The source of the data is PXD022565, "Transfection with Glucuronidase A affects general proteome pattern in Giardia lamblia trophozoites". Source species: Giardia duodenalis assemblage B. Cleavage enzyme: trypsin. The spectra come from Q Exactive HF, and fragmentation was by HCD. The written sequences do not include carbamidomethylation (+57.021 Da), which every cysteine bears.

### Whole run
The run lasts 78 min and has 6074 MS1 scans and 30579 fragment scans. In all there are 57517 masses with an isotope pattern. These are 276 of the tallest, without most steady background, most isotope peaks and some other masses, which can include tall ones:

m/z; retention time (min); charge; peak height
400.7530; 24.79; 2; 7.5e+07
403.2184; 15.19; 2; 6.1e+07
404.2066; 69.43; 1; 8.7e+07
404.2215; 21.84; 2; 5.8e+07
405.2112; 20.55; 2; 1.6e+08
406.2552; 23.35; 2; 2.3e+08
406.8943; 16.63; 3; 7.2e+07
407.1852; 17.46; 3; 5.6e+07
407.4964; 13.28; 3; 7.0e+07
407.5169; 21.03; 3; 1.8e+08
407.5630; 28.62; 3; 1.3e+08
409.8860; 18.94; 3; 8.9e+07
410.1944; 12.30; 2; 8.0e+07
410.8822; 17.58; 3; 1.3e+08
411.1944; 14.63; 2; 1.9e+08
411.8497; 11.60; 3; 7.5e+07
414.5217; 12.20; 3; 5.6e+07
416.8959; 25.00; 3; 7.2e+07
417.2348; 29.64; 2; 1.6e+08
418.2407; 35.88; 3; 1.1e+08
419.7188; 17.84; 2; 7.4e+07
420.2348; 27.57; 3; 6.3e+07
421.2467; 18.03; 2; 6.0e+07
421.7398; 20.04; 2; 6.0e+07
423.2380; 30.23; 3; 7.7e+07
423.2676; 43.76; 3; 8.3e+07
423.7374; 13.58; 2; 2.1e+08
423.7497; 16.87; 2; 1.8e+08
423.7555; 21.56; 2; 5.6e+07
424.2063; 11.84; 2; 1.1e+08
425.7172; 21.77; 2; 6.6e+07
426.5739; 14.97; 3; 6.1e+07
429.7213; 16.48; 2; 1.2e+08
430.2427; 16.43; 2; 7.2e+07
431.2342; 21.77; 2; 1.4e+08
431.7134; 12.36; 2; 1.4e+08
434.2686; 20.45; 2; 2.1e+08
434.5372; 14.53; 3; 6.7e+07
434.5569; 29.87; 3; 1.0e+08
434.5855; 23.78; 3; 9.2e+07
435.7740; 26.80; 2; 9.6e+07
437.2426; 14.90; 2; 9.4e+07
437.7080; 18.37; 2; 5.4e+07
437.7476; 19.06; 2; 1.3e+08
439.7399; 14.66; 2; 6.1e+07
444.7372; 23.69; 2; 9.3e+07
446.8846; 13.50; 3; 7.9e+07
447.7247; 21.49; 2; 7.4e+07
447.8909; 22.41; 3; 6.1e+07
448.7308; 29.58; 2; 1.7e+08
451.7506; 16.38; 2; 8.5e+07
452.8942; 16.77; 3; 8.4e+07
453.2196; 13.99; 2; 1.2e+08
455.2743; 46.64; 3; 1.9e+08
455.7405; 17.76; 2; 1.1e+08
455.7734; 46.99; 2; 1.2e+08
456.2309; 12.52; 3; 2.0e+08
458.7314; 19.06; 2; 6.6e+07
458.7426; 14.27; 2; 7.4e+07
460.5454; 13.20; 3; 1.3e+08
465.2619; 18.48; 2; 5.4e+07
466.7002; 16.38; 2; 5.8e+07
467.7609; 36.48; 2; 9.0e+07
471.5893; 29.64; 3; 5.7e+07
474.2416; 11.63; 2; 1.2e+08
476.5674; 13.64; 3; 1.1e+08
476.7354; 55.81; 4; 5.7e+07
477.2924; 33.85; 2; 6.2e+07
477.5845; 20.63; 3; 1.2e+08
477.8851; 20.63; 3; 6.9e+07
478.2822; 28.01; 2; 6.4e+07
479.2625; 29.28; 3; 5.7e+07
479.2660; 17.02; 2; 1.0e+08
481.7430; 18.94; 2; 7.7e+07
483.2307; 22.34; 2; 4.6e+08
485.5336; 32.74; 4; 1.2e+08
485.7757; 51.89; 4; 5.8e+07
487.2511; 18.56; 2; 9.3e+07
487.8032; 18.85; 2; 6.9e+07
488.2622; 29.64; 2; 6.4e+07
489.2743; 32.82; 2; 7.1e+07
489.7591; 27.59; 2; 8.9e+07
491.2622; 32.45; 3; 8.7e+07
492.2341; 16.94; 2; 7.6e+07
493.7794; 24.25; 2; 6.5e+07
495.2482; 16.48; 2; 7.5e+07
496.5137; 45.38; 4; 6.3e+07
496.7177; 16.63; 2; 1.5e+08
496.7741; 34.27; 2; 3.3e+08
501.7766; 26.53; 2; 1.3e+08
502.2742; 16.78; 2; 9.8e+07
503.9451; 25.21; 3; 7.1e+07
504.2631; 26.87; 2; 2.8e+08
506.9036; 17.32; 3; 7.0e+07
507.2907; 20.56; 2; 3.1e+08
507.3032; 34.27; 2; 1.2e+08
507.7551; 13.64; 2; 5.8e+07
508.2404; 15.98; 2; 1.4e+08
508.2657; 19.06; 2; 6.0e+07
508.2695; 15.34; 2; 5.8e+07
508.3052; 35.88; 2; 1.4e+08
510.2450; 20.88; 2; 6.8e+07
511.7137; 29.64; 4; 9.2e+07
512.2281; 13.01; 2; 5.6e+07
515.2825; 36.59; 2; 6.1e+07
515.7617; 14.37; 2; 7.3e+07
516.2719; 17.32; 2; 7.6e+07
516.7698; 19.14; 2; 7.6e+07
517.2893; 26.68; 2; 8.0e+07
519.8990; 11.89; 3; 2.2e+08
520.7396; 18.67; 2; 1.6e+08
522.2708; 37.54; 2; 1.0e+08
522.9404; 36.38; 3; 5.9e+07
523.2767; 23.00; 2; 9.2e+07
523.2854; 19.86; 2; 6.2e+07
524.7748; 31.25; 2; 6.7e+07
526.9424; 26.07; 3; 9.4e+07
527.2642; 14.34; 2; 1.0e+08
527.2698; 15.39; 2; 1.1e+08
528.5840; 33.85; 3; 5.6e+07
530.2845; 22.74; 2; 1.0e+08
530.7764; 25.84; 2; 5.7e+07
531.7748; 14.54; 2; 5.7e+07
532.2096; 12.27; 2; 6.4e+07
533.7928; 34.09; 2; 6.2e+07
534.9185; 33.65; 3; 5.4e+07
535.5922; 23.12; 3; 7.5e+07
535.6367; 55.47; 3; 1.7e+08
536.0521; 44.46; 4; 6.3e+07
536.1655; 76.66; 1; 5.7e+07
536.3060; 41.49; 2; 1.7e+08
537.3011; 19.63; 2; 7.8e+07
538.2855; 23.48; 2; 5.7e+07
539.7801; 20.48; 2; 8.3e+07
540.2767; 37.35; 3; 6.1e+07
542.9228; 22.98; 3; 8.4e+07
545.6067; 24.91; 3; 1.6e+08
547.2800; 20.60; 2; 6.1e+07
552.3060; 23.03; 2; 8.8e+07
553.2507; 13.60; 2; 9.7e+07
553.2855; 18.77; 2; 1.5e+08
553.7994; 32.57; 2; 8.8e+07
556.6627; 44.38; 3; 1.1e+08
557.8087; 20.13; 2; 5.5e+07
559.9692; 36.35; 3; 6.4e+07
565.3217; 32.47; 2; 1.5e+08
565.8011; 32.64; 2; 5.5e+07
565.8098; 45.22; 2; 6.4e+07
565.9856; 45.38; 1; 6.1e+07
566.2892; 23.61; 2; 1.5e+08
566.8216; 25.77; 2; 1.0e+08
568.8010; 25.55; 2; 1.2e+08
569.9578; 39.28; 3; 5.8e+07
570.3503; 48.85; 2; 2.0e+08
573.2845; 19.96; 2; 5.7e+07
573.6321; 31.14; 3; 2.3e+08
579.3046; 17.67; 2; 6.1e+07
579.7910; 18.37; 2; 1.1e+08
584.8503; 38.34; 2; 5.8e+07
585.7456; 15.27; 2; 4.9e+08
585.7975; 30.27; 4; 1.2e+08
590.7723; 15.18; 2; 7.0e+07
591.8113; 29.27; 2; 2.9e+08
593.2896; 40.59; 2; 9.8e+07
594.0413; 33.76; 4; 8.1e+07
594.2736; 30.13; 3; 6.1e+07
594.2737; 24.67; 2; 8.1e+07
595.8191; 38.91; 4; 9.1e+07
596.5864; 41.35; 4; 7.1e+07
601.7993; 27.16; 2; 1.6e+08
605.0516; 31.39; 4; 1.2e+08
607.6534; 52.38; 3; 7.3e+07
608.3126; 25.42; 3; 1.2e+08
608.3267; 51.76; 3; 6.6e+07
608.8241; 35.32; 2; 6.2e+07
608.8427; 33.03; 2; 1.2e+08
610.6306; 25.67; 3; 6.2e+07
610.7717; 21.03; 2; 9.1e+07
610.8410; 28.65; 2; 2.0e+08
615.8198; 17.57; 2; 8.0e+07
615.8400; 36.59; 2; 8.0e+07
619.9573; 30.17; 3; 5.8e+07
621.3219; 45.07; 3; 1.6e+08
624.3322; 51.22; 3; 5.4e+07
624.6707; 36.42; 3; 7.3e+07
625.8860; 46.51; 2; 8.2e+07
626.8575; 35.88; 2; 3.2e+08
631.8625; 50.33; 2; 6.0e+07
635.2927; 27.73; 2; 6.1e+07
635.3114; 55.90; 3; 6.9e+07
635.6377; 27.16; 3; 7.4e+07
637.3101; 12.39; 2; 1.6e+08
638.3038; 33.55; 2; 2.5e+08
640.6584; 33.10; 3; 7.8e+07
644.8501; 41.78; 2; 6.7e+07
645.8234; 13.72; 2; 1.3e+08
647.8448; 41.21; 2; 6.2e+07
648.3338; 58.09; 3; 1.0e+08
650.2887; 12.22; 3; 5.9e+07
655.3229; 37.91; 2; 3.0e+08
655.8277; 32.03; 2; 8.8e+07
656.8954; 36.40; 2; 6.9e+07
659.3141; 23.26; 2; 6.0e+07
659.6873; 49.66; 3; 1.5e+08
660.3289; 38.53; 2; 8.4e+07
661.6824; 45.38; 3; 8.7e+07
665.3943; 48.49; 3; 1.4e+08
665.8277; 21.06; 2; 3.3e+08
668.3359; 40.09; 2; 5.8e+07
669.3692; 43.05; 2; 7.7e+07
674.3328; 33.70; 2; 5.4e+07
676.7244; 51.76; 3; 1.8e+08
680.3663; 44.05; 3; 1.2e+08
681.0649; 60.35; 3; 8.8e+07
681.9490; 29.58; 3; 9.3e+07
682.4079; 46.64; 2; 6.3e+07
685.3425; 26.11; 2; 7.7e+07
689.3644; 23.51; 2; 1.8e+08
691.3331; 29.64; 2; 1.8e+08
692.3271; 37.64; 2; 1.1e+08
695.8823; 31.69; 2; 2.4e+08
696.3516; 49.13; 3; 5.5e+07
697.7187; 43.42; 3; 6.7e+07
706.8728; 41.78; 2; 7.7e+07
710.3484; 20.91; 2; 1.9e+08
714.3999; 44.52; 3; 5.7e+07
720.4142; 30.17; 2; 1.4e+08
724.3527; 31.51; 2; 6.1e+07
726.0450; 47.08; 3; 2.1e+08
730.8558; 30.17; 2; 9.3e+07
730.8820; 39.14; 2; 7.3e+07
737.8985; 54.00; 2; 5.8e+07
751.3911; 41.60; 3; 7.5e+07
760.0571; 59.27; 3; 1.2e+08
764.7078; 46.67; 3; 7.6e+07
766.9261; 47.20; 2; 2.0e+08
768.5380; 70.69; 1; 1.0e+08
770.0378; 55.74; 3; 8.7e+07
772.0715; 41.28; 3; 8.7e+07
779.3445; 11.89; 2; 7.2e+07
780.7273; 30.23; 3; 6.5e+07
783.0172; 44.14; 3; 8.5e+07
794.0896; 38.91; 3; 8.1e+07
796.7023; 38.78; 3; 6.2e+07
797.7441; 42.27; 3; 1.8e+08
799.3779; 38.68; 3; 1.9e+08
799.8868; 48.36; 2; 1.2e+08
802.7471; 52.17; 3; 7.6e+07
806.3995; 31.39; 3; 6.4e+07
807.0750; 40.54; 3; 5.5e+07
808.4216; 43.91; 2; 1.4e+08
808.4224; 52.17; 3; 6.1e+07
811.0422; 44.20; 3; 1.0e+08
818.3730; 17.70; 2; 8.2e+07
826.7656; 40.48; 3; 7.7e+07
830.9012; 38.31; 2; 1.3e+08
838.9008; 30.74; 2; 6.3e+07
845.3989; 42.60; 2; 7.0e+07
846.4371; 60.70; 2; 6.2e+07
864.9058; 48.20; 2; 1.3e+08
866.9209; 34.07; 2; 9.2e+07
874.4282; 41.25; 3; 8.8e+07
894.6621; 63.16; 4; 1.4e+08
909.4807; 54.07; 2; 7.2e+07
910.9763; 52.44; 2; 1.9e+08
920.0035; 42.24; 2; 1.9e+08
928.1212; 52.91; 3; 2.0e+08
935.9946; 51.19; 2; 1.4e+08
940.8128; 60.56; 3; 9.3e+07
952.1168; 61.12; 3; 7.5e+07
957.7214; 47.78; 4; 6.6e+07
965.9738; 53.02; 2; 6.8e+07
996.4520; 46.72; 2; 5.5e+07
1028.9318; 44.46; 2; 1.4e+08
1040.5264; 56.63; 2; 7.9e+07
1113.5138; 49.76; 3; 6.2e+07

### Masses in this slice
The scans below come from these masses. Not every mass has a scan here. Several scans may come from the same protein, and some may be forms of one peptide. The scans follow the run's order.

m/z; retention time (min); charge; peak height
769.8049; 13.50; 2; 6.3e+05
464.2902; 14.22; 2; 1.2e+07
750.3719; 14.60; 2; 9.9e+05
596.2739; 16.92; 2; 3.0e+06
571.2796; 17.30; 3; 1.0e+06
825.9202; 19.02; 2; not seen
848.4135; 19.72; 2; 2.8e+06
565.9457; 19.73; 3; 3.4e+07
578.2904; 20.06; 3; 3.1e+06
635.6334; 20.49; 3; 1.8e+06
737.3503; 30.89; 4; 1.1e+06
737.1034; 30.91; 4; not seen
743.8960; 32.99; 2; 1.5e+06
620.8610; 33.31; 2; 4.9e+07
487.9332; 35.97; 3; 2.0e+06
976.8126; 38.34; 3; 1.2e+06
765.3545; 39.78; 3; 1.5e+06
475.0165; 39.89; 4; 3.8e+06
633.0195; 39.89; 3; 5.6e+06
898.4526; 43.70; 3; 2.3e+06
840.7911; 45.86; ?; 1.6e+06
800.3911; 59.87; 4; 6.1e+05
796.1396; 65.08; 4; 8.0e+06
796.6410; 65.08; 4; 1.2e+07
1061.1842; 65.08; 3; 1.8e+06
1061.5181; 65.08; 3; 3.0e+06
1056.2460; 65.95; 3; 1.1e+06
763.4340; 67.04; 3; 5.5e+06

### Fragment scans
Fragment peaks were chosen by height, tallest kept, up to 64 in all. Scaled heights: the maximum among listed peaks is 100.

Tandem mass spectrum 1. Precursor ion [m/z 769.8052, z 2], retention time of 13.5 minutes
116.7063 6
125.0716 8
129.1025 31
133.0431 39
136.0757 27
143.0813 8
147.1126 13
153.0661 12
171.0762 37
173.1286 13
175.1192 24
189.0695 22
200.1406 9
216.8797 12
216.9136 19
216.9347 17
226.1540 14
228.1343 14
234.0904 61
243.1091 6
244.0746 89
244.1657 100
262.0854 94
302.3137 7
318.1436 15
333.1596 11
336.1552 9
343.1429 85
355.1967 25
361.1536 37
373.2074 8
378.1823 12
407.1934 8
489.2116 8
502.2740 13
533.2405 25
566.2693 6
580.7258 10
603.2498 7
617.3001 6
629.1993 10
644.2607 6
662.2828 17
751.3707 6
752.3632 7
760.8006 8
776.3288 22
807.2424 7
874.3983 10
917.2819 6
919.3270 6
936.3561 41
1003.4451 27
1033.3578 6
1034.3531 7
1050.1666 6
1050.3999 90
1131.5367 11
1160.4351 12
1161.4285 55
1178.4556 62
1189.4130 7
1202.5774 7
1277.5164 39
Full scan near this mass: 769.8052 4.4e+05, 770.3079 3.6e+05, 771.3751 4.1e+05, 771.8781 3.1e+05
Match: CTVQNCNECEPK (almost certain, 99%)
Interpreted peaks: y(1)-H2O 129.1025, a(1) 133.0431, y(1) 147.1126, int. VQ-CO 200.1406, y(2)-H2O 226.1540, int. VQ 228.1343, a(2) 234.0904, int. QN 243.1091, b(2)-H2O 244.0746, y(2) 244.1657, b(2) 262.0854, a(3) 333.1596, b(3)-H2O 343.1429, y(3)-H2O 355.1967, b(3) 361.1536, y(3) 373.2074, b(4) 489.2116, y(4) 533.2405, y(9)-H2O^2+ 580.7258, b(5) 603.2498, y(5) 662.2828, parent-H2O^2+ 760.8006, y(6) 776.3288, y(7)-NH3 919.3270, y(7) 936.3561, y(8) 1050.3999, y(9)-H2O 1160.4351, y(9)-NH3 1161.4285, y(9) 1178.4556, y(10) 1277.5164

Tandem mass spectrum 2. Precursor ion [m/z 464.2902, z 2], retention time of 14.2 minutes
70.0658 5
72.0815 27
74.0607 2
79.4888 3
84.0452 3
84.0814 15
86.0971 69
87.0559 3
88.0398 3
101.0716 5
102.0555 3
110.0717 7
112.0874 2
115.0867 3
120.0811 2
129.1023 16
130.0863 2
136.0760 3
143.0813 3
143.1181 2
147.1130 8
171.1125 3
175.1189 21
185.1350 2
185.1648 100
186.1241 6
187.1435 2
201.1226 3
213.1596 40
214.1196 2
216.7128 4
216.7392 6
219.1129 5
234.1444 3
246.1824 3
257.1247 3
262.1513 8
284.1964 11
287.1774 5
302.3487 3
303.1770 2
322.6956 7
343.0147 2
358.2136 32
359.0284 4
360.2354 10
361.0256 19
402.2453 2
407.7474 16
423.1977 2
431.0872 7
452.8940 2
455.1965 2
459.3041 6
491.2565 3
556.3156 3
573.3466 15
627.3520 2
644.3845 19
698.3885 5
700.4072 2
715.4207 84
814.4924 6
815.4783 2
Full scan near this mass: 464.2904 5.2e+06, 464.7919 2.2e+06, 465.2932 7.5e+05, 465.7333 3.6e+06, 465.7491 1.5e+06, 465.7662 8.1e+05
Match: LVAANVGKR (almost certain, 99%)
Interpreted peaks: immonium V 72.0815, immonium K-NH3 84.0814, immonium L/I 86.0971, immonium N 87.0559, immonium R-NH3 112.0874, int. AA-CO 115.0867, int. AA 143.0813, int. VA-CO 143.1181, int. VA 171.1125, y(1) 175.1189, a(2) 185.1648, int. GK 186.1241, b(2) 213.1596, int. NV 214.1196, int. AAN 257.1247, b(3) 284.1964, y(5)^2+ 287.1774, y(6)^2+ 322.6956, y(7)^2+ 358.2136, y(3) 360.2354, y(8)^2+ 407.7474, y(4) 459.3041, y(5)-NH3 556.3156, y(5) 573.3466, y(6)-NH3 627.3520, y(6) 644.3845, y(7)-NH3 698.3885, y(7) 715.4207, y(8) 814.4924

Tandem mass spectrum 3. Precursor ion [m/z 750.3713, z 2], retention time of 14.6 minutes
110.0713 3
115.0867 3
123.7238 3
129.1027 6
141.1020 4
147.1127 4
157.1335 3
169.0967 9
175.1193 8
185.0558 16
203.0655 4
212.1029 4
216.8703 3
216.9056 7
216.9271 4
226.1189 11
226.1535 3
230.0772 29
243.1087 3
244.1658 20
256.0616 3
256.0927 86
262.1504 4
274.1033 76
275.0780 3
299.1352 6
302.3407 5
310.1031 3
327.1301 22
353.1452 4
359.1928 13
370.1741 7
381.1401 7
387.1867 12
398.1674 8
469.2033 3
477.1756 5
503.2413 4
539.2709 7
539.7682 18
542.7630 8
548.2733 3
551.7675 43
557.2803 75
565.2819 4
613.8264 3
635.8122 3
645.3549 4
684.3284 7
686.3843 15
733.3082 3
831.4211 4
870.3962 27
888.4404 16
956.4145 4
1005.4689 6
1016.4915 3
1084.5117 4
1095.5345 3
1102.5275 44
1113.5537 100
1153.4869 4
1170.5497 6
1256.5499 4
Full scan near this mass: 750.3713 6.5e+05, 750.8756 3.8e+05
Match: DSAIPQGGESKGEPK (almost certain, 99%)
Interpreted peaks: y(1)-H2O 129.1027, y(1) 147.1127, b(2)-H2O 185.0558, b(2) 203.0655, int. PQ 226.1189, y(2)-H2O 226.1535, int. QGG 243.1087, y(2) 244.1658, b(3)-H2O 256.0927, b(3) 274.1033, a(4) 359.1928, b(4) 387.1867, int. PQGGE 469.2033, y(11)-H2O^2+ 548.2733, y(11)^2+ 557.2803, y(12)^2+ 613.8264, y(6) 645.3549, y(8) 831.4211, y(9) 888.4404, y(10) 1016.4915, y(11)-H2O 1095.5345, y(11) 1113.5537
Likely co-fragmented peptide: DNPAPPEVDSHGHK (2+, m/z 750.35): b(2) 230.0772, b(3) 327.1301, b(4) 398.1674, y(5) 565.2819, y(9) 1005.4689, y(10) 1102.5275

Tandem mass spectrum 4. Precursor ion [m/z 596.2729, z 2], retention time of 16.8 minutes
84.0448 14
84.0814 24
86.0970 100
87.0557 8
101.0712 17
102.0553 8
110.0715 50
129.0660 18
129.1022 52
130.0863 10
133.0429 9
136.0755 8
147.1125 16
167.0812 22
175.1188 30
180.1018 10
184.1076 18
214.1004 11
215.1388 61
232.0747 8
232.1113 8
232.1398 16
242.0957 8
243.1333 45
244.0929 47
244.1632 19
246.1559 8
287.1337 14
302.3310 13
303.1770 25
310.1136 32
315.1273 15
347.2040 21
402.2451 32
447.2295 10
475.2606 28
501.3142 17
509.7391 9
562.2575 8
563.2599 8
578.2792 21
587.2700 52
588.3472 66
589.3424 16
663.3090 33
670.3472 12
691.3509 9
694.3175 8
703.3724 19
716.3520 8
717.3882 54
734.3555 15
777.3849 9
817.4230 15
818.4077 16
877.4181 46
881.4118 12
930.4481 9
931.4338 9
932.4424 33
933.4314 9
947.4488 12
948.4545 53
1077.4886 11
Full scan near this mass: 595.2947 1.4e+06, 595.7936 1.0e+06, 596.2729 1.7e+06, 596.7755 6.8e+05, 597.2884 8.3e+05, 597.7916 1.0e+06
Match: AGDACESVVAGR (almost certain, 99%)
Interpreted peaks: immonium E-H2O 84.0448, a(2) 101.0712, immonium E 102.0553, b(2) 129.0660, immonium C(cam) 133.0429, y(1) 175.1188, y(2) 232.1398, b(3) 244.0929, a(4) 287.1337, y(3) 303.1770, b(4) 315.1273, y(4) 402.2451, y(5) 501.3142, parent-H2O^2+ 587.2700, y(6) 588.3472, y(7) 717.3882, y(8) 877.4181, y(9)-H2O 930.4481, y(9)-NH3 931.4338, y(9) 948.4545
Likely co-fragmented peptide: LEGNITDTNGR (2+, m/z 595.29): b(2) 243.1333, y(4) 447.2295, y(5) 562.2575, y(6) 663.3090, y(9) 947.4488

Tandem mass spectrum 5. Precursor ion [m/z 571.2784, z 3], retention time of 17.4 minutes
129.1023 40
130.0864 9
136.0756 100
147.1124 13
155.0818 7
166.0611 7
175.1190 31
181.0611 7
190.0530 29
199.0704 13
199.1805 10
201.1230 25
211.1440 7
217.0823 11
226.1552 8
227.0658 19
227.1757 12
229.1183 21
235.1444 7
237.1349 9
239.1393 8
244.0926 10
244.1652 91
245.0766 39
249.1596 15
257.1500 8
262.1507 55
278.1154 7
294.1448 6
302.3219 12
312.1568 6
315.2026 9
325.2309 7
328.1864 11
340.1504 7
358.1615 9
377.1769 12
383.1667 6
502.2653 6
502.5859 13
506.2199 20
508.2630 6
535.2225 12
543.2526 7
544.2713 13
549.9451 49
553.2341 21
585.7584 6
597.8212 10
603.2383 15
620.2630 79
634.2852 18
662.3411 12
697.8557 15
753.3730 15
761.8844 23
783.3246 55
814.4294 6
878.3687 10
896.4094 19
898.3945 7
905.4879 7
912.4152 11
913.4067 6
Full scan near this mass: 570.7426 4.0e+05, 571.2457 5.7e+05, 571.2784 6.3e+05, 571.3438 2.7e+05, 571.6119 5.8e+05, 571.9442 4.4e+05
Match: (+42.01)-M(+15.99)QAESAPRPERPER (highly likely, 90%)
Interpreted peaks: y(1) 175.1190, b(1) 190.0530, y(13)^3+ 508.2630, parent-CH4SO^3+ 549.9451, y(10)^2+ 597.8212, y(11)^2+ 662.3411, y(12)^2+ 697.8557, y(13)-NH3^2+ 753.3730, y(13)^2+ 761.8844
Likely co-fragmented peptide: EDLYNEDSR (2+, m/z 570.74): b(2) 245.0766, y(2) 262.1507, b(3) 358.1615, y(3) 377.1769, y(4) 506.2199, y(5) 620.2630, y(6) 783.3246, y(7) 896.4094

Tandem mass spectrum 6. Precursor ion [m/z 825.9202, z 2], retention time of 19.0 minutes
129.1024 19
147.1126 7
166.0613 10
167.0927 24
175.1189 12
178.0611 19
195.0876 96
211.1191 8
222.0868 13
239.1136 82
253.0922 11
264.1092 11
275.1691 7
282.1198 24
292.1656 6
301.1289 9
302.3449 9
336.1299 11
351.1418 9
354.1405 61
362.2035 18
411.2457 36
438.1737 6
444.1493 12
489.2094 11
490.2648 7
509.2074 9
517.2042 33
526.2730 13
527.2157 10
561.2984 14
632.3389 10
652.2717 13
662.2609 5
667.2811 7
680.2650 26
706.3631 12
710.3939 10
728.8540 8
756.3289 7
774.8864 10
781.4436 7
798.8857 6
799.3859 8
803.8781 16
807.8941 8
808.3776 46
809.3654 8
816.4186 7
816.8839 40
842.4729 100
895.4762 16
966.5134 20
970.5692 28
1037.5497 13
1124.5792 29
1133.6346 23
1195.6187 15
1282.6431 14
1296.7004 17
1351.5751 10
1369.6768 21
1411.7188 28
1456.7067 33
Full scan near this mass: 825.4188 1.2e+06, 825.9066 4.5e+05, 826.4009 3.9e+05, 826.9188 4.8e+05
Match: no reliable match
A peptide near this m/z would explain some peaks: GHSSSASAANAAIDHVR (2+, m/z 825.90): y(1) 175.1189, b(2) 195.0876, b(3) 282.1198, y(3) 411.2457, y(4) 526.2730, y(6) 710.3939, b(9) 756.3289, y(8) 895.4762, y(9) 966.5134, y(10) 1037.5497, y(11) 1124.5792, y(12) 1195.6187, y(13) 1282.6431, y(14) 1369.6768, y(15) 1456.7067

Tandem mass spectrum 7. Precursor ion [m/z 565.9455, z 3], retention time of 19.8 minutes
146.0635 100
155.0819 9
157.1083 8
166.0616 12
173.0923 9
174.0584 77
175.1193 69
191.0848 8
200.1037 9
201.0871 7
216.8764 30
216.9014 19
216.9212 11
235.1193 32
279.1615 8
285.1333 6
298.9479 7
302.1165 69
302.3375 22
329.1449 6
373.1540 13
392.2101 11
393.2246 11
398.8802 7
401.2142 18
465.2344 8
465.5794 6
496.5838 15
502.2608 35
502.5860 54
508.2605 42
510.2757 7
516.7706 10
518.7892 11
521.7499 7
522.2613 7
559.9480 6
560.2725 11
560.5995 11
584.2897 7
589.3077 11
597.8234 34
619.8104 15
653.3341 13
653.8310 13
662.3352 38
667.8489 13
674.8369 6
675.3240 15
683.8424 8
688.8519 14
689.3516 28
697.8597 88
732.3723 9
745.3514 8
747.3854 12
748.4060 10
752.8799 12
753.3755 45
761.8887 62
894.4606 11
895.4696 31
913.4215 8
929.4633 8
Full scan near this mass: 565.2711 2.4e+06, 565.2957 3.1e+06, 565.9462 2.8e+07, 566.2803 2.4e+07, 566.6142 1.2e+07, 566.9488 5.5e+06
Compared with scan 5, this peptide measures about 16.00 Da lighter. Shared peaks include that scan's y(1), y(10)^2+, y(11)^2+, y(12)^2+, y(13)^2+ and y(13)^3+. Moved by the same mass: scan 5's b(1) to 174.0584.
Match: (+42.01)-MQAESAPRPERPER (almost certain, 99%)
Interpreted peaks: a(1) 146.0635, y(1)-H2O 157.1083, int. AE-CO 173.0923, b(1) 174.0584, y(1) 175.1193, int. QA 200.1037, int. AE 201.0871, y(4)^2+ 279.1615, b(2) 302.1165, int. QAE 329.1449, b(3) 373.1540, y(6)^2+ 392.2101, y(3) 401.2142, y(12)^3+ 465.5794, y(13)^3+ 508.2605, y(8)-NH3^2+ 510.2757, y(8)^2+ 518.7892, parent-H2O^3+ 559.9480, parent-NH3^3+ 560.2725, y(10)-NH3^2+ 589.3077, y(10)^2+ 597.8234, y(11)-H2O^2+ 653.3341, y(11)-NH3^2+ 653.8310, y(11)^2+ 662.3352, y(12)-H2O^2+ 688.8519, y(12)-NH3^2+ 689.3516, y(12)^2+ 697.8597, y(13)-H2O^2+ 752.8799, y(13)-NH3^2+ 753.3755, y(13)^2+ 761.8887, b(8) 913.4215

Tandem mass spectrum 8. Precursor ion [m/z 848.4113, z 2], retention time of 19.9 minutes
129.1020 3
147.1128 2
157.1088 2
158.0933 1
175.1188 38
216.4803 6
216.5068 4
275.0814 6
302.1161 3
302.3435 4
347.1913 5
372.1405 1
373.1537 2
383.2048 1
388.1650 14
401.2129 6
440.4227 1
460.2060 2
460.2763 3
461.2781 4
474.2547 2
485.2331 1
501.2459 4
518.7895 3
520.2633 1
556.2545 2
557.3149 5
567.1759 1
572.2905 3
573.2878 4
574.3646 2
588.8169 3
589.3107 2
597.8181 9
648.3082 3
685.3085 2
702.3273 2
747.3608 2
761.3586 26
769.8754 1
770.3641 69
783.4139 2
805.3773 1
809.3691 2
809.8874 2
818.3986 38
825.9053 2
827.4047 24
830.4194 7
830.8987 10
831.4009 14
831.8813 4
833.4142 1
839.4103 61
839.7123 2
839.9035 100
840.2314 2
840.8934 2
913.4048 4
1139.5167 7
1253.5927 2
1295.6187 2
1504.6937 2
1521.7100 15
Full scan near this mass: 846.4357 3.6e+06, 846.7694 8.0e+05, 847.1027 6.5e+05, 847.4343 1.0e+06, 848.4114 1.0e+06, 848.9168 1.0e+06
The same neutral mass as scan 7, in a different charge state and at about the same time. Recurring here: scan 7's b(2), b(3), b(8), y(1), y(3), y(8)^2+ and y(10)^2+.
Match: (+42.01)-MQAESAPRPERPER (almost certain, 99%)
Interpreted peaks: y(1)-H2O 157.1088, y(1)-NH3 158.0933, y(1) 175.1188, b(2) 302.1161, b(3) 373.1537, y(3)-H2O 383.2048, y(3) 401.2129, y(8)^2+ 518.7895, y(4) 557.3149, y(10)-H2O^2+ 588.8169, y(10)-NH3^2+ 589.3107, y(10)^2+ 597.8181, b(11)^2+ 648.3082, b(13)^2+ 761.3586, y(6) 783.4139, parent-H2O^2+ 839.4103, parent-NH3^2+ 839.9035, b(8) 913.4048, b(10) 1139.5167, b(11) 1295.6187, b(13)-NH3 1504.6937, b(13) 1521.7100

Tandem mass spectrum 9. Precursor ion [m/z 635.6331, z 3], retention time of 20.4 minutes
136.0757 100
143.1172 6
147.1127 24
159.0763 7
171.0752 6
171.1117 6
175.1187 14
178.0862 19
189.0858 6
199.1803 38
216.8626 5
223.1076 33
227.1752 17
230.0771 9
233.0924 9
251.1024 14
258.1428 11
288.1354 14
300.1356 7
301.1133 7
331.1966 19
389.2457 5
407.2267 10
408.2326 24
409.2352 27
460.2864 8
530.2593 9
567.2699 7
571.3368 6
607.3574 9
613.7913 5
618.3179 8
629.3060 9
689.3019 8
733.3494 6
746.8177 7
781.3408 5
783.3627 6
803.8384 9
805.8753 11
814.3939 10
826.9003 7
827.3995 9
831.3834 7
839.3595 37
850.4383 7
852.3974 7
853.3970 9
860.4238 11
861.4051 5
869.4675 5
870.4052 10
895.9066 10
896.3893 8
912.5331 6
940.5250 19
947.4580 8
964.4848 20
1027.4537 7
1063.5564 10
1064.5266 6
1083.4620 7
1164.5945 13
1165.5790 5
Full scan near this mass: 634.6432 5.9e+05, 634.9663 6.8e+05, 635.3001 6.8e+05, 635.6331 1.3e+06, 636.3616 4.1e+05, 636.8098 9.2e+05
Match: YSSTNDATVNNEFANKK picked at isotope +2 (highly likely, 95%)
Interpreted peaks: immonium Y 136.0757, y(1) 147.1127, a(2) 223.1076, b(2)-H2O 233.0924, b(2) 251.1024, int. NDA 301.1133, y(3) 389.2457, y(4) 460.2864, y(5) 607.3574, y(11)^2+ 618.3179, y(15)^2+ 826.9003, y(15)^2+ 13C 827.3995, y(7) 850.4383, y(16)-H2O^2+ 861.4051, y(16)^2+ 870.4052, y(8)-NH3 947.4580, y(8) 964.4848, y(9) 1063.5564, y(10) 1164.5945

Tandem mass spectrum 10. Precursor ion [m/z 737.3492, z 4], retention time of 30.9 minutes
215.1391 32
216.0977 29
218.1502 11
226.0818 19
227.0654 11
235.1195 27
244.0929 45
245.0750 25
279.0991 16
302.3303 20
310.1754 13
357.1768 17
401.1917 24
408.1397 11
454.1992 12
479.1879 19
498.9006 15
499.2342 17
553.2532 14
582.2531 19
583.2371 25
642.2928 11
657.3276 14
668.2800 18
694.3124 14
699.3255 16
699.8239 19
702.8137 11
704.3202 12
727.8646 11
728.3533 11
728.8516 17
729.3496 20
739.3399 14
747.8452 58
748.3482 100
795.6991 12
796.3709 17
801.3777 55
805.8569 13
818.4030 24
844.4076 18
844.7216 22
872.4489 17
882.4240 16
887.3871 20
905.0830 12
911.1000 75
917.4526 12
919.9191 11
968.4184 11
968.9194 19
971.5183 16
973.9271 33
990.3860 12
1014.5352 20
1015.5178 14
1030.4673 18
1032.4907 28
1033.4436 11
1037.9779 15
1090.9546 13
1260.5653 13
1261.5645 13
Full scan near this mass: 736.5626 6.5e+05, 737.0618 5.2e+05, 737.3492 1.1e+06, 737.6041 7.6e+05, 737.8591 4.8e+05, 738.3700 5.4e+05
Match: TISLEQ(+0.98)AQKPSKDDTDSASFKDCFAR (about even, 45%) or TISLEQAQ(+0.98)KPSKDDTDSASFKDCFAR (less likely, 30%) or TISLEQAQKPSKDDTDSASFKDCFAR picked at isotope +1 (less likely, 10%)
Interpreted peaks, taking the likeliest candidate: b(2) 215.1391, y(4) 553.2532, y(5) 668.2800, y(12)-NH3^2+ 694.3124, y(12)^2+ 702.8137, y(6) 796.3709, y(22)^3+ 844.7216, b(8) 872.4489, y(23)^3+ 882.4240, y(17)^2+ 973.9271, y(8) 1030.4673, y(18)^2+ 1037.9779

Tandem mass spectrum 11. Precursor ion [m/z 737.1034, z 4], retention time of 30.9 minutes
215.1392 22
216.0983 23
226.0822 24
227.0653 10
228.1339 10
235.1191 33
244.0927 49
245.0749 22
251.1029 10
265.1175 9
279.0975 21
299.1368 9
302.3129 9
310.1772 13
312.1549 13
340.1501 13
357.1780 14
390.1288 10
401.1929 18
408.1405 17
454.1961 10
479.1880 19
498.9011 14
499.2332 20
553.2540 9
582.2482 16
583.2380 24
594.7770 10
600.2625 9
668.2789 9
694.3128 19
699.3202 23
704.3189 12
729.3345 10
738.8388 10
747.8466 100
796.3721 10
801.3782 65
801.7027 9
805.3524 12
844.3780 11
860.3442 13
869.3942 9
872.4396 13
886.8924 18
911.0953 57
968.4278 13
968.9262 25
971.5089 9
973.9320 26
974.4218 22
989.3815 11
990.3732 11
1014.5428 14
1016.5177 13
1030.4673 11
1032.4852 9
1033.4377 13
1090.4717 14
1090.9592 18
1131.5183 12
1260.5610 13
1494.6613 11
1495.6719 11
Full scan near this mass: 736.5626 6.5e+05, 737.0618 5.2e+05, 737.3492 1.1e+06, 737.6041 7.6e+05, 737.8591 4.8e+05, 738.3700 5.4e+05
Match: TISLEQAQKPSKDDTDSASFKDCFAR (highly likely, 90%)
Interpreted peaks: b(2) 215.1392, y(4) 553.2540, y(10)^2+ 594.7770, y(5) 668.2789, y(12)-NH3^2+ 694.3128, y(6) 796.3721, y(21)^3+ 801.3782, y(22)^3+ 844.3780, y(24)^3+ 911.0953, y(17)^2+ 973.9320, y(8) 1030.4673

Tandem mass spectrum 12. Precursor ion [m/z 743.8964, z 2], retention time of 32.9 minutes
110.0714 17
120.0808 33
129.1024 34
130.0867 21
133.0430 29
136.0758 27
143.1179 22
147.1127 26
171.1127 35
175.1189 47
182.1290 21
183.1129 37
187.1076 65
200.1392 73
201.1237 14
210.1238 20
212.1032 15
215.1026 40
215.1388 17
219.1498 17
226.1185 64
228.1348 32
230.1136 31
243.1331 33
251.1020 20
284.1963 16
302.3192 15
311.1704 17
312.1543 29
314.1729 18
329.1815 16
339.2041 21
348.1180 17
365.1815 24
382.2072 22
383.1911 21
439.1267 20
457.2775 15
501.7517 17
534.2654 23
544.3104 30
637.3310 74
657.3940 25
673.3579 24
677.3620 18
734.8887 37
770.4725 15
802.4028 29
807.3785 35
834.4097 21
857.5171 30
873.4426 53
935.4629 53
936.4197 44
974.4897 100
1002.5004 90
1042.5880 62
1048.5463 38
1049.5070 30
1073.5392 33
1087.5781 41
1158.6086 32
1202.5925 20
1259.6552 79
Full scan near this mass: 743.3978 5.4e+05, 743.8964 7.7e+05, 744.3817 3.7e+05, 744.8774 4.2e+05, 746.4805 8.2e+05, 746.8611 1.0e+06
Match: QVTALTAELQQER (almost certain, 99%)
Interpreted peaks: y(1) 175.1189, a(2) 200.1392, b(2)-H2O 210.1238, b(2) 228.1348, b(3)-H2O 311.1704, b(3)-NH3 312.1543, int. AEL 314.1729, b(3) 329.1815, b(4)-H2O 382.2072, b(4)-NH3 383.1911, y(5) 673.3579, parent-H2O^2+ 734.8887, y(6) 802.4028, y(7) 873.4426, y(8) 974.4897, y(9) 1087.5781, y(10) 1158.6086, y(11) 1259.6552
Likely co-fragmented peptide: DYCLECLSGTNR (2+, m/z 744.31): b(3) 439.1267, y(5) 534.2654, y(7) 807.3785, y(8) 936.4197, y(9) 1049.5070

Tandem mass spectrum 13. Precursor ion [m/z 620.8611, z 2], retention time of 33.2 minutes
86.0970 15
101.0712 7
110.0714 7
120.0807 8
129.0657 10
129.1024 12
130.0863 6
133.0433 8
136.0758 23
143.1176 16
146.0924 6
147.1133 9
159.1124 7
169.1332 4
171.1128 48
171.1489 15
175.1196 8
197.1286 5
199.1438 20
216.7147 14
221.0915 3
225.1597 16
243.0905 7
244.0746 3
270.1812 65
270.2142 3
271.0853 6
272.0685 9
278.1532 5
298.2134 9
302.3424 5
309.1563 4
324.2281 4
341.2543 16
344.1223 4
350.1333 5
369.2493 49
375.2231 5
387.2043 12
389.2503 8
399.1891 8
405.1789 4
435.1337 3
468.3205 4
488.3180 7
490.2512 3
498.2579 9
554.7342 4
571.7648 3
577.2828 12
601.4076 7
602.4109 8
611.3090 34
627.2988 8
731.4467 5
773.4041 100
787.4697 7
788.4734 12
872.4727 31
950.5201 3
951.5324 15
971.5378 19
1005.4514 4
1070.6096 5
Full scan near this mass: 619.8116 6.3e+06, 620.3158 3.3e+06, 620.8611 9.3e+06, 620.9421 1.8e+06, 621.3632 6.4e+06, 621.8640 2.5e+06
Match: VAVVVPVSDVEK (almost certain, 99%)
Interpreted peaks: y(1)-H2O 129.1024, y(1)-NH3 130.0863, a(2) 143.1176, y(1) 147.1133, int. VP-CO 169.1332, b(2) 171.1128, int. VV-CO 171.1489, int. VP 197.1286, int. VV 199.1438, b(3) 270.1812, int. VVV 298.2134, a(4) 341.2543, b(4) 369.2493, y(3) 375.2231, y(7)^2+ 387.2043, int. PVSD 399.1891, b(5) 468.3205, y(4) 490.2512, int. PVSDV 498.2579, y(5) 577.2828, int. PVSDVE 627.2988, y(7) 773.4041, y(8) 872.4727, y(9) 971.5378, y(10) 1070.6096
Likely co-fragmented peptide: QCYGEIVTLR (2+, m/z 619.81): y(1) 175.1196, y(3) 389.2503, y(4) 488.3180, y(5) 601.4076, y(7) 787.4697

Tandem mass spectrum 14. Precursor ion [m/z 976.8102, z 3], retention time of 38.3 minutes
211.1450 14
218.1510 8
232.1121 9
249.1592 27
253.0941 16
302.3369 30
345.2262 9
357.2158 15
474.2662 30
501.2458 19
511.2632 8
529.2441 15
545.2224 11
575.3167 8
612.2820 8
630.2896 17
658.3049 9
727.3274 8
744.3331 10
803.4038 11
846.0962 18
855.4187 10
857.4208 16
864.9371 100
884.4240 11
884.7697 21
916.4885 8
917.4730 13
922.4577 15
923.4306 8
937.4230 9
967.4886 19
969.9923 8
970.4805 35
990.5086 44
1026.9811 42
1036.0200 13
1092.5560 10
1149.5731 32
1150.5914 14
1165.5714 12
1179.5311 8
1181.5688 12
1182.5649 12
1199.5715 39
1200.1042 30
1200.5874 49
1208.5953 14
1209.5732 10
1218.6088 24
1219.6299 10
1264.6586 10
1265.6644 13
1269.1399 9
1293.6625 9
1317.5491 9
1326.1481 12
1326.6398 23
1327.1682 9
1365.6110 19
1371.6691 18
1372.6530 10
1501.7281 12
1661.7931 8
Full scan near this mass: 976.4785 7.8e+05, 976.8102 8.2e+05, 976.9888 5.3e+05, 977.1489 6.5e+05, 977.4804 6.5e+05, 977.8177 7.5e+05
Match: YIDHTNLNLDARPADIDKLCDEAVR picked at isotope +1 (almost certain, 99%)
Interpreted peaks: a(2) 249.1592, int. DH 253.0941, y(3) 345.2262, int. IDK 357.2158, y(4) 474.2662, a(4) 501.2458, b(4) 529.2441, b(5)-H2O 612.2820, b(5) 630.2896, b(6) 744.3331, y(22)^3+ 846.0962, b(15)^2+ 855.4187, b(7) 857.4208, y(15)^2+ 864.9371, y(16)^2+ 922.4577, y(17)-H2O^2+ 969.9923, parent-H2O^3+ 970.4805, y(8) 990.5086, y(18)^2+ 1036.0200, y(19)^2+ 1092.5560, y(20)^2+ 1149.5731, b(10)-H2O 1181.5688, b(10)-NH3 1182.5649, b(10) 1199.5715, y(21)^2+ 1200.1042, y(10)-H2O 1200.5874, y(10) 1218.6088, y(23)^2+ 1326.1481, y(23)^2+ 13C 1326.6398, y(13) 1501.7281

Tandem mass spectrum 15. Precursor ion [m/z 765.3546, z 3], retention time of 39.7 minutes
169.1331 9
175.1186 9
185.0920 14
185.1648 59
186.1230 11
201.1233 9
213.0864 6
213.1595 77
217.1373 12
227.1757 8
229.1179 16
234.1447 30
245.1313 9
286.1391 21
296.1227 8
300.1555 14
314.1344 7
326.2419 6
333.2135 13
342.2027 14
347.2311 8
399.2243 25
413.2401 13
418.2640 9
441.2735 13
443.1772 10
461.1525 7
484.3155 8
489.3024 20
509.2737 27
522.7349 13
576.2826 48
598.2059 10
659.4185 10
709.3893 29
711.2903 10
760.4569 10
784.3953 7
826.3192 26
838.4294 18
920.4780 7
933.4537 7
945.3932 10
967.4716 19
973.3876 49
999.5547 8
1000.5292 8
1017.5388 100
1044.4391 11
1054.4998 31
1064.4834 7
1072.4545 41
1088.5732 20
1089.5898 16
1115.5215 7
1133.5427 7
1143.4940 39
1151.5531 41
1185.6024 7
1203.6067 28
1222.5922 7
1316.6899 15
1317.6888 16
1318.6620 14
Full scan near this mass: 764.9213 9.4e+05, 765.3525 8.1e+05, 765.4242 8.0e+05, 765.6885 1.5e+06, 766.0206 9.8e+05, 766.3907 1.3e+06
Match: SEDEHLDFVAPSEEGYAALSK (almost certain, 99%)
Interpreted peaks: y(4)-NH3^2+ 201.1233, y(2) 234.1447, int. PSE-H2O 296.1227, int. PSE 314.1344, y(3) 347.2311, y(4) 418.2640, int. PSEE 443.1772, b(4) 461.1525, y(5) 489.3024, y(11)^2+ 576.2826, b(5) 598.2059, y(7) 709.3893, b(6) 711.2903, b(7) 826.3192, y(8) 838.4294, a(8) 945.3932, y(9) 967.4716, b(8) 973.3876, y(10) 1054.4998, b(9) 1072.4545, y(11)-H2O 1133.5427, b(10) 1143.4940, y(11) 1151.5531, y(12) 1222.5922

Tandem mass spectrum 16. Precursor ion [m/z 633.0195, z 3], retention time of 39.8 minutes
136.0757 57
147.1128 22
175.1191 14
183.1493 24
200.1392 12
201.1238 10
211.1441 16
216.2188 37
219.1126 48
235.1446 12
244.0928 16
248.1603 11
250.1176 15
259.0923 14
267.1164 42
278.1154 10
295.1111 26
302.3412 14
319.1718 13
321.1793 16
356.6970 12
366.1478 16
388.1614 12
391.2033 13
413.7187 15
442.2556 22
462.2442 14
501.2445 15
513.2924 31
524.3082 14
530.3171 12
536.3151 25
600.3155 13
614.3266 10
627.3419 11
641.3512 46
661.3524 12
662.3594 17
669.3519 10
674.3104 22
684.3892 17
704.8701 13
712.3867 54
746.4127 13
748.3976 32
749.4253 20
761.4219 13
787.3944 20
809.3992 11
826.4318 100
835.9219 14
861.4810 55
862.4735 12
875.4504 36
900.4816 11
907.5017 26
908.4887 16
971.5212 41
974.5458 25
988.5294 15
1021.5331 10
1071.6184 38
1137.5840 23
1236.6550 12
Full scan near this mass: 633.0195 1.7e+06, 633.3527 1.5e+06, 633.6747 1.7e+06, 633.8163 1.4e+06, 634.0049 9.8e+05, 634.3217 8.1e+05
Match: RWVAQANPLLSHYLTK (almost certain, 99%)
Interpreted peaks: immonium Y 136.0757, y(1) 147.1128, int. PL-CO 183.1493, int. LS 201.1238, int. PL 211.1441, y(2) 248.1603, b(5)^2+ 321.1793, b(6)^2+ 356.6970, int. SHY 388.1614, b(7)^2+ 413.7187, b(3) 442.2556, b(8)^2+ 462.2442, int. LSHY 501.2445, b(4) 513.2924, y(4) 524.3082, y(9)^2+ 536.3151, parent-NH3^3+ 627.3419, b(5) 641.3512, a(6) 684.3892, b(6) 712.3867, y(6) 748.3976, b(7)-NH3 809.3992, b(7) 826.4318, y(7) 861.4810, y(9) 1071.6184

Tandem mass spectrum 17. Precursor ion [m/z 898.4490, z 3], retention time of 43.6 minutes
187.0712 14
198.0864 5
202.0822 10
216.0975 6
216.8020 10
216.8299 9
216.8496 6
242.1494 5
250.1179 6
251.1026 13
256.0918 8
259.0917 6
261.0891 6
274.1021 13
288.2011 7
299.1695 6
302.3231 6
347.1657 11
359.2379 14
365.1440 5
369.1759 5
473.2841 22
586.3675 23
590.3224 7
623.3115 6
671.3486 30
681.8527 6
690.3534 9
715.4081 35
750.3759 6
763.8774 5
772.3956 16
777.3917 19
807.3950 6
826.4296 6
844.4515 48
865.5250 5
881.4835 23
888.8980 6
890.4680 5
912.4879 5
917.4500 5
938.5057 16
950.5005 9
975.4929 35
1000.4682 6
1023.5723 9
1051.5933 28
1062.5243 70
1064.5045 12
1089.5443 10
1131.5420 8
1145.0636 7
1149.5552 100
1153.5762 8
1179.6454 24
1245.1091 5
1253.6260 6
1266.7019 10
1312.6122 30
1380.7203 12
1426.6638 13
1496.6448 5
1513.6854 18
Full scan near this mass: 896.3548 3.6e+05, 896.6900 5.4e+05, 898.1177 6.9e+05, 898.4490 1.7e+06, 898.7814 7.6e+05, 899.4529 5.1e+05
Match: GESLQRPLGLQSNYSSMEELNALR picked at isotope +1 (almost certain, 99%)
Interpreted peaks: b(2) 187.0712, int. QS-H2O 198.0864, int. SN 202.0822, int. QS 216.0975, int. LQ 242.1494, int. YS 251.1026, b(3)-H2O 256.0918, int. EE 259.0917, int. ME 261.0891, b(3) 274.1021, y(2) 288.2011, int. GLQ 299.1695, y(3) 359.2379, int. SNY 365.1440, b(4)-H2O 369.1759, y(4) 473.2841, y(5) 586.3675, b(11)^2+ 590.3224, b(6) 671.3486, b(13)-H2O^2+ 681.8527, y(6) 715.4081, b(7)-H2O 750.3759, b(14)-NH3^2+ 763.8774, b(14)^2+ 772.3956, b(15)-NH3^2+ 807.3950, y(7)-H2O 826.4296, y(7) 844.4515, b(8) 881.4835, b(9) 938.5057, y(8) 975.4929, b(10) 1051.5933, y(9) 1062.5243, y(19)^2+ 1089.5443, y(10)-H2O 1131.5420, y(20)-NH3^2+ 1145.0636, y(10) 1149.5552, y(20)^2+ 1153.5762, b(11) 1179.6454, y(22)-NH3^2+ 1245.1091, y(22)^2+ 1253.6260, y(11) 1312.6122, b(13) 1380.7203, y(12) 1426.6638, y(13)-NH3 1496.6448, y(13) 1513.6854

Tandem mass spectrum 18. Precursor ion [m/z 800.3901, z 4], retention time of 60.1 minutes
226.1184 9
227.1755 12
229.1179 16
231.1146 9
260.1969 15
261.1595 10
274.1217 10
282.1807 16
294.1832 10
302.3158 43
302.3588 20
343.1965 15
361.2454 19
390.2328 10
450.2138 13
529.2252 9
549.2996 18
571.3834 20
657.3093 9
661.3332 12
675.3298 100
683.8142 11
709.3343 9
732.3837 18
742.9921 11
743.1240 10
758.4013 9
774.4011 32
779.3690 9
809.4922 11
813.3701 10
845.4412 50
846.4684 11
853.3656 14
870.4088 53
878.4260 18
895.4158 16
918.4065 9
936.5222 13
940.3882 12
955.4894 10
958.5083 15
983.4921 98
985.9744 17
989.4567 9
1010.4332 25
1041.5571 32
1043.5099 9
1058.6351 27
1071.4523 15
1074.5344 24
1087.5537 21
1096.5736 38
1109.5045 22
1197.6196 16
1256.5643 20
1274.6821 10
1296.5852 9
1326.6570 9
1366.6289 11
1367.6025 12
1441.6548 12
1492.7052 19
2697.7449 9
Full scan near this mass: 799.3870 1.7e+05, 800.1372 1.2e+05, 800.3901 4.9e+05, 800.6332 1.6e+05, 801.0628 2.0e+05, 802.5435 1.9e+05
Match: unidentified

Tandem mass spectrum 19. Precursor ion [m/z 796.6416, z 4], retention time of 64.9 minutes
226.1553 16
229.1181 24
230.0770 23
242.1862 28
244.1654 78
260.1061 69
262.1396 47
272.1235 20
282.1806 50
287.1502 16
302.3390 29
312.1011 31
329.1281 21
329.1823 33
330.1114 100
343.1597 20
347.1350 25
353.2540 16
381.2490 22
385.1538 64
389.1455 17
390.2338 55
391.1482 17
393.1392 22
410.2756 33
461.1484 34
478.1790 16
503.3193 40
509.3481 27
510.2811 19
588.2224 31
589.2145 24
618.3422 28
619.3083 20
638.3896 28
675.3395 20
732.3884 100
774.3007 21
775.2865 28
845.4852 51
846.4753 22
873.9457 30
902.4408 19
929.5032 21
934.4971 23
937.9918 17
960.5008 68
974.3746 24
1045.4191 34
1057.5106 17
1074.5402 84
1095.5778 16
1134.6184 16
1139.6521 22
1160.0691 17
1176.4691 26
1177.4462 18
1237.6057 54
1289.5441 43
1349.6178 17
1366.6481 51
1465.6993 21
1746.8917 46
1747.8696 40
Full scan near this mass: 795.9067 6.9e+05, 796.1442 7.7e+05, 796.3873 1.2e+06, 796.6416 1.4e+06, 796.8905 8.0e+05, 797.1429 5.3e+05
Match: QSMMQWAEAMLKPALVEYNDINDIKDK picked at isotope +2 (almost certain, 99%)
Interpreted peaks: int. KP 226.1553, int. VE 229.1181, int. ND 230.0770, int. LK 242.1862, int. MQ 260.1061, y(2) 262.1396, int. AEA 272.1235, int. PAL 282.1806, b(3)-H2O 329.1281, b(3)-NH3 330.1114, int. NDI 343.1597, b(3) 347.1350, int. PALV 381.2490, y(3) 390.2338, int. MMQ 391.1482, int. YND 393.1392, int. LKPA 410.2756, b(4)-NH3 461.1484, b(4) 478.1790, y(4) 503.3193, b(5)-H2O 588.2224, b(5)-NH3 589.2145, y(5) 618.3422, y(10)^2+ 619.3083, y(6) 732.3884, b(6)-H2O 774.3007, b(6)-NH3 775.2865, y(15)^2+ 873.9457, y(16)^2+ 937.9918, y(8) 960.5008, b(8)-H2O 974.3746, b(9)-H2O 1045.4191, y(9)-NH3 1057.5106, y(9) 1074.5402, y(19)^2+ 1095.5778, b(10)-H2O 1176.4691, b(10)-NH3 1177.4462, y(10) 1237.6057, b(11)-H2O 1289.5441, y(11)-NH3 1349.6178, y(11) 1366.6481, y(15) 1746.8917

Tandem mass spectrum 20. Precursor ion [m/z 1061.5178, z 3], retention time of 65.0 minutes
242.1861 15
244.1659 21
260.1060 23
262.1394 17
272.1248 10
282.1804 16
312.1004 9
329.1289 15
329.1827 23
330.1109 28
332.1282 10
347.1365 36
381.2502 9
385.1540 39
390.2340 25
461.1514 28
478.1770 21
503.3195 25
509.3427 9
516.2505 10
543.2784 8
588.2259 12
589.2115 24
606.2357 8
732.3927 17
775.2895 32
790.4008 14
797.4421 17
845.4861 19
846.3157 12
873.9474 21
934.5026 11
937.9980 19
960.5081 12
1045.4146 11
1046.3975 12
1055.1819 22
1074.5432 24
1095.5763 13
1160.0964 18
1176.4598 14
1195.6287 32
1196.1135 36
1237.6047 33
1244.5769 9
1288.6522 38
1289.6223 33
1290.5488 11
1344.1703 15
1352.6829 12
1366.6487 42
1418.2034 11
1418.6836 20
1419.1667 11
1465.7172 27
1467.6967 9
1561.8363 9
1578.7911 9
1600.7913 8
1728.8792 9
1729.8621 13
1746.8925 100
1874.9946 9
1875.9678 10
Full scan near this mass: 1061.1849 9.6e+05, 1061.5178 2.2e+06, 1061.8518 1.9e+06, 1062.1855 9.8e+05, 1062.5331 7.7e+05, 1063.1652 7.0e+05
Match: QSMMQWAEAMLKPALVEYNDINDIKDK picked at isotope +1 (almost certain, 99%)
Interpreted peaks: int. LK 242.1861, int. MQ 260.1060, y(2) 262.1394, int. AEA 272.1248, int. PAL 282.1804, b(3)-H2O 329.1289, b(3)-NH3 330.1109, int. EAM 332.1282, b(3) 347.1365, int. PALV 381.2502, y(3) 390.2340, b(4)-NH3 461.1514, b(4) 478.1770, y(4) 503.3195, b(5)-H2O 588.2259, b(5)-NH3 589.2115, b(5) 606.2357, y(6) 732.3927, b(6)-NH3 775.2895, b(7)-NH3 846.3157, y(15)^2+ 873.9474, y(16)^2+ 937.9980, y(8) 960.5081, b(9)-H2O 1045.4146, b(9)-NH3 1046.3975, parent-H2O^3+ 1055.1819, y(9) 1074.5432, y(19)^2+ 1095.5763, y(20)^2+ 1160.0964, b(10)-H2O 1176.4598, y(21)^2+ 1195.6287, y(10) 1237.6047, y(22)^2+ 1288.6522, y(23)-NH3^2+ 1344.1703, y(23)^2+ 1352.6829, y(11) 1366.6487, y(24)^2+ 1418.2034, y(12) 1465.7172, y(13) 1578.7911, y(15)-H2O 1728.8792, y(15)-NH3 1729.8621, y(15) 1746.8925, y(16) 1874.9946

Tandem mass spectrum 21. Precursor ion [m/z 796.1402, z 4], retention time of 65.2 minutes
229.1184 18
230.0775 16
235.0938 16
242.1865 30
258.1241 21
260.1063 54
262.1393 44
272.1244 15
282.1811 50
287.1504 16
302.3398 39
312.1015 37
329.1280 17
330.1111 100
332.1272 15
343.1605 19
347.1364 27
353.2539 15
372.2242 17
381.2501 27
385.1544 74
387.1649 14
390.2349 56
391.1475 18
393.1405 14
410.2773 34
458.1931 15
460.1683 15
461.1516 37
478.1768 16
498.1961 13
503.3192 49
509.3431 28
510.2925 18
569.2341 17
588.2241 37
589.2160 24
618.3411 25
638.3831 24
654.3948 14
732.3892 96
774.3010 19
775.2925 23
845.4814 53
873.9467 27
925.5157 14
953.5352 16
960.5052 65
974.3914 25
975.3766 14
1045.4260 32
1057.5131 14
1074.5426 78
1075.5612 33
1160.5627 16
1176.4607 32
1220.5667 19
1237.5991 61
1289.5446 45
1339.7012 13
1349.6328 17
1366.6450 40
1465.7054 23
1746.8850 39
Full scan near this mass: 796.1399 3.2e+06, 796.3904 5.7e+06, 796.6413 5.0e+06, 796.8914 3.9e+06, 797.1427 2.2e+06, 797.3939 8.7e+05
Match: QSMMQWAEAMLKPALVEYNDINDIKDK (almost certain, 99%)
Interpreted peaks: int. VE 229.1184, int. ND 230.0775, int. LK 242.1865, int. WA 258.1241, int. MQ 260.1063, y(2) 262.1393, int. AEA 272.1244, int. PAL 282.1811, b(3)-H2O 329.1280, b(3)-NH3 330.1111, int. EAM 332.1272, int. NDI 343.1605, b(3) 347.1364, y(3)-H2O 372.2242, int. PALV 381.2501, int. WAE 387.1649, y(3) 390.2349, int. MMQ 391.1475, int. YND 393.1405, int. LKPA 410.2773, b(4)-H2O 460.1683, b(4)-NH3 461.1516, b(4) 478.1768, y(4) 503.3192, int. PALVE 510.2925, b(5)-H2O 588.2241, b(5)-NH3 589.2160, y(5) 618.3411, y(6) 732.3892, b(6)-H2O 774.3010, b(6)-NH3 775.2925, y(7) 845.4814, y(15)^2+ 873.9467, y(8) 960.5052, b(8)-H2O 974.3914, b(8)-NH3 975.3766, b(9)-H2O 1045.4260, y(9)-NH3 1057.5131, y(9) 1074.5426, b(10)-H2O 1176.4607, y(10)-NH3 1220.5667, y(10) 1237.5991, b(11)-H2O 1289.5446, y(11)-NH3 1349.6328, y(11) 1366.6450, y(12) 1465.7054, y(15) 1746.8850

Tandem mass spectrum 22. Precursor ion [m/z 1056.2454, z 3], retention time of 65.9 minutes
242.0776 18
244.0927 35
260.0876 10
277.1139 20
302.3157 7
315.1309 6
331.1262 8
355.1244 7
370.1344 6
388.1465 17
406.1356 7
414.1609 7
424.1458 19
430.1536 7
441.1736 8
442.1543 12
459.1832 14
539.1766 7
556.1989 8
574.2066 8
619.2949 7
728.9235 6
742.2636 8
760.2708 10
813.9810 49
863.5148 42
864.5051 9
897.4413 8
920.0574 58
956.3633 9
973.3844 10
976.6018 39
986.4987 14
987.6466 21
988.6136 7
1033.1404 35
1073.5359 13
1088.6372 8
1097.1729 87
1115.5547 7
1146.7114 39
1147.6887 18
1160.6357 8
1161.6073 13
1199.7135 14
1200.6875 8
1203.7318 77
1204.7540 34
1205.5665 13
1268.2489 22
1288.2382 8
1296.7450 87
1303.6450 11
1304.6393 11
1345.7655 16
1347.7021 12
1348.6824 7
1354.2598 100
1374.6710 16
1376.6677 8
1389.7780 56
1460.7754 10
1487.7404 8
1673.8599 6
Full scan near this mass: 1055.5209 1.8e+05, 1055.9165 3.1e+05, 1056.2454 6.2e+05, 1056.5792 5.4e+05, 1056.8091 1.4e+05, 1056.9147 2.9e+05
Match: GSDQADGENVQLIIVGLTRPDTTALLTVLR picked at isotope +1 (almost certain, 99%)
Interpreted peaks: b(3)-H2O 242.0776, int. DQ 244.0927, b(3) 260.0876, int. DQA 315.1309, int. SDQ 331.1262, b(4)-H2O 370.1344, b(4) 388.1465, int. DQAD 430.1536, b(5)-H2O 441.1736, b(5)-NH3 442.1543, b(5) 459.1832, b(6)-H2O 556.1989, b(6) 574.2066, y(13)^2+ 728.9235, b(8)-H2O 742.2636, b(8) 760.2708, y(15)^2+ 813.9810, y(16)^2+ 863.5148, y(17)^2+ 920.0574, b(10)-NH3 956.3633, b(10) 973.3844, y(18)^2+ 976.6018, y(19)^2+ 1033.1404, y(20)-NH3^2+ 1088.6372, y(20)^2+ 1097.1729, y(21)^2+ 1146.7114, y(11) 1199.7135, y(22)^2+ 1203.7318, y(23)^2+ 1268.2489, y(24)-NH3^2+ 1288.2382, y(24)^2+ 1296.7450, y(25)-NH3^2+ 1345.7655, y(25)^2+ 1354.2598, y(26)^2+ 1389.7780

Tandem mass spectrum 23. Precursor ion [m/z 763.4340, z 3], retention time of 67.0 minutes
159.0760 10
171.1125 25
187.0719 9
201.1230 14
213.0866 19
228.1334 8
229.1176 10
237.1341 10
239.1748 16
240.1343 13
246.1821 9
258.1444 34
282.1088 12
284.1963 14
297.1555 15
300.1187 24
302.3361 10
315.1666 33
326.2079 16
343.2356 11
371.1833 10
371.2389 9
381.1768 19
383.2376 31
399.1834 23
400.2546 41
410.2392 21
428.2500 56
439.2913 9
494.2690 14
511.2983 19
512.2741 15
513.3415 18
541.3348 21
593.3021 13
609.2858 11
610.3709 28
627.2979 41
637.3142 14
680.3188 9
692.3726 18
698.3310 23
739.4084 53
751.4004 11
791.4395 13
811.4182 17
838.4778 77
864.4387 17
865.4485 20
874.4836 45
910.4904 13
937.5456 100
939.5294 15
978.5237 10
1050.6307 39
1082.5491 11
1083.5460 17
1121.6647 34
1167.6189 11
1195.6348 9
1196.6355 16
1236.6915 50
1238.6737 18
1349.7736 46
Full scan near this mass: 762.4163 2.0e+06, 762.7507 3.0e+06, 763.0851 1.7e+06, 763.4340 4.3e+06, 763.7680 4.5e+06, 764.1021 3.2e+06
Match: IGISGLPDSVLDAIVVEVQHVK (almost certain, 99%)
Interpreted peaks: int. DA-CO 159.0760, b(2) 171.1125, int. DA 187.0719, int. IS 201.1230, int. PD 213.0866, int. VQ 228.1334, int. LD 229.1176, int. HV 237.1341, int. GIS-H2O 240.1343, y(2) 246.1821, int. GIS 258.1444, int. PDS-H2O 282.1088, b(3) 284.1963, int. PDS 300.1187, int. GISG 315.1666, y(3) 383.2376, a(5) 400.2546, b(5)-H2O 410.2392, b(5) 428.2500, y(4)-NH3 494.2690, y(4) 511.2983, int. PDSVL 512.2741, a(6) 513.3415, b(6) 541.3348, y(5) 610.3709, int. PDSVLD 627.2979, y(6) 739.4084, y(7) 838.4778, y(16)^2+ 874.4836, y(8) 937.5456, y(9) 1050.6307, y(10) 1121.6647, b(12) 1167.6189, y(11) 1236.6915, b(13) 1238.6737, y(12) 1349.7736

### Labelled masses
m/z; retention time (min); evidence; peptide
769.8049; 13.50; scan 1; CTVQNCNECEPK
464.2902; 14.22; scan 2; LVAANVGKR
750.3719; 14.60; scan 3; DSAIPQGGESKGEPK
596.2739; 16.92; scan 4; AGDACESVVAGR
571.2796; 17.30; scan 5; (+42.01)-M(+15.99)QAESAPRPERPER
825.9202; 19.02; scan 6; unassigned
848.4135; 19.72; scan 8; (+42.01)-MQAESAPRPERPER
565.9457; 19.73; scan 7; (+42.01)-MQAESAPRPERPER
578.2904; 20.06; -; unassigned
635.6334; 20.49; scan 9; YSSTNDATVNNEFANKK picked at isotope +2
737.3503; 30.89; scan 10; TISLEQ(+0.98)AQKPSKDDTDSASFKDCFAR (modification uncertain)
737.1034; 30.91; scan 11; TISLEQAQKPSKDDTDSASFKDCFAR
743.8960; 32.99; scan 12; QVTALTAELQQER
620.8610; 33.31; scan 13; VAVVVPVSDVEK
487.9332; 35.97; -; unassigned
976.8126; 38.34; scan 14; YIDHTNLNLDARPADIDKLCDEAVR picked at isotope +1
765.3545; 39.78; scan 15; SEDEHLDFVAPSEEGYAALSK
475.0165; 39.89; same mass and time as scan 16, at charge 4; RWVAQANPLLSHYLTK
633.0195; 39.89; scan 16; RWVAQANPLLSHYLTK
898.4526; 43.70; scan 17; GESLQRPLGLQSNYSSMEELNALR picked at isotope +1
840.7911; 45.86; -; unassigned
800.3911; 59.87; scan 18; unassigned
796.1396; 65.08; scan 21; QSMMQWAEAMLKPALVEYNDINDIKDK
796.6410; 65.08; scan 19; QSMMQWAEAMLKPALVEYNDINDIKDK picked at isotope +2
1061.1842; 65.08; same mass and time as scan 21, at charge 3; QSMMQWAEAMLKPALVEYNDINDIKDK
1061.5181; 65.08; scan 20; QSMMQWAEAMLKPALVEYNDINDIKDK picked at isotope +1
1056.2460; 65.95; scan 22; GSDQADGENVQLIIVGLTRPDTTALLTVLR picked at isotope +1
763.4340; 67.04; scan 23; IGISGLPDSVLDAIVVEVQHVK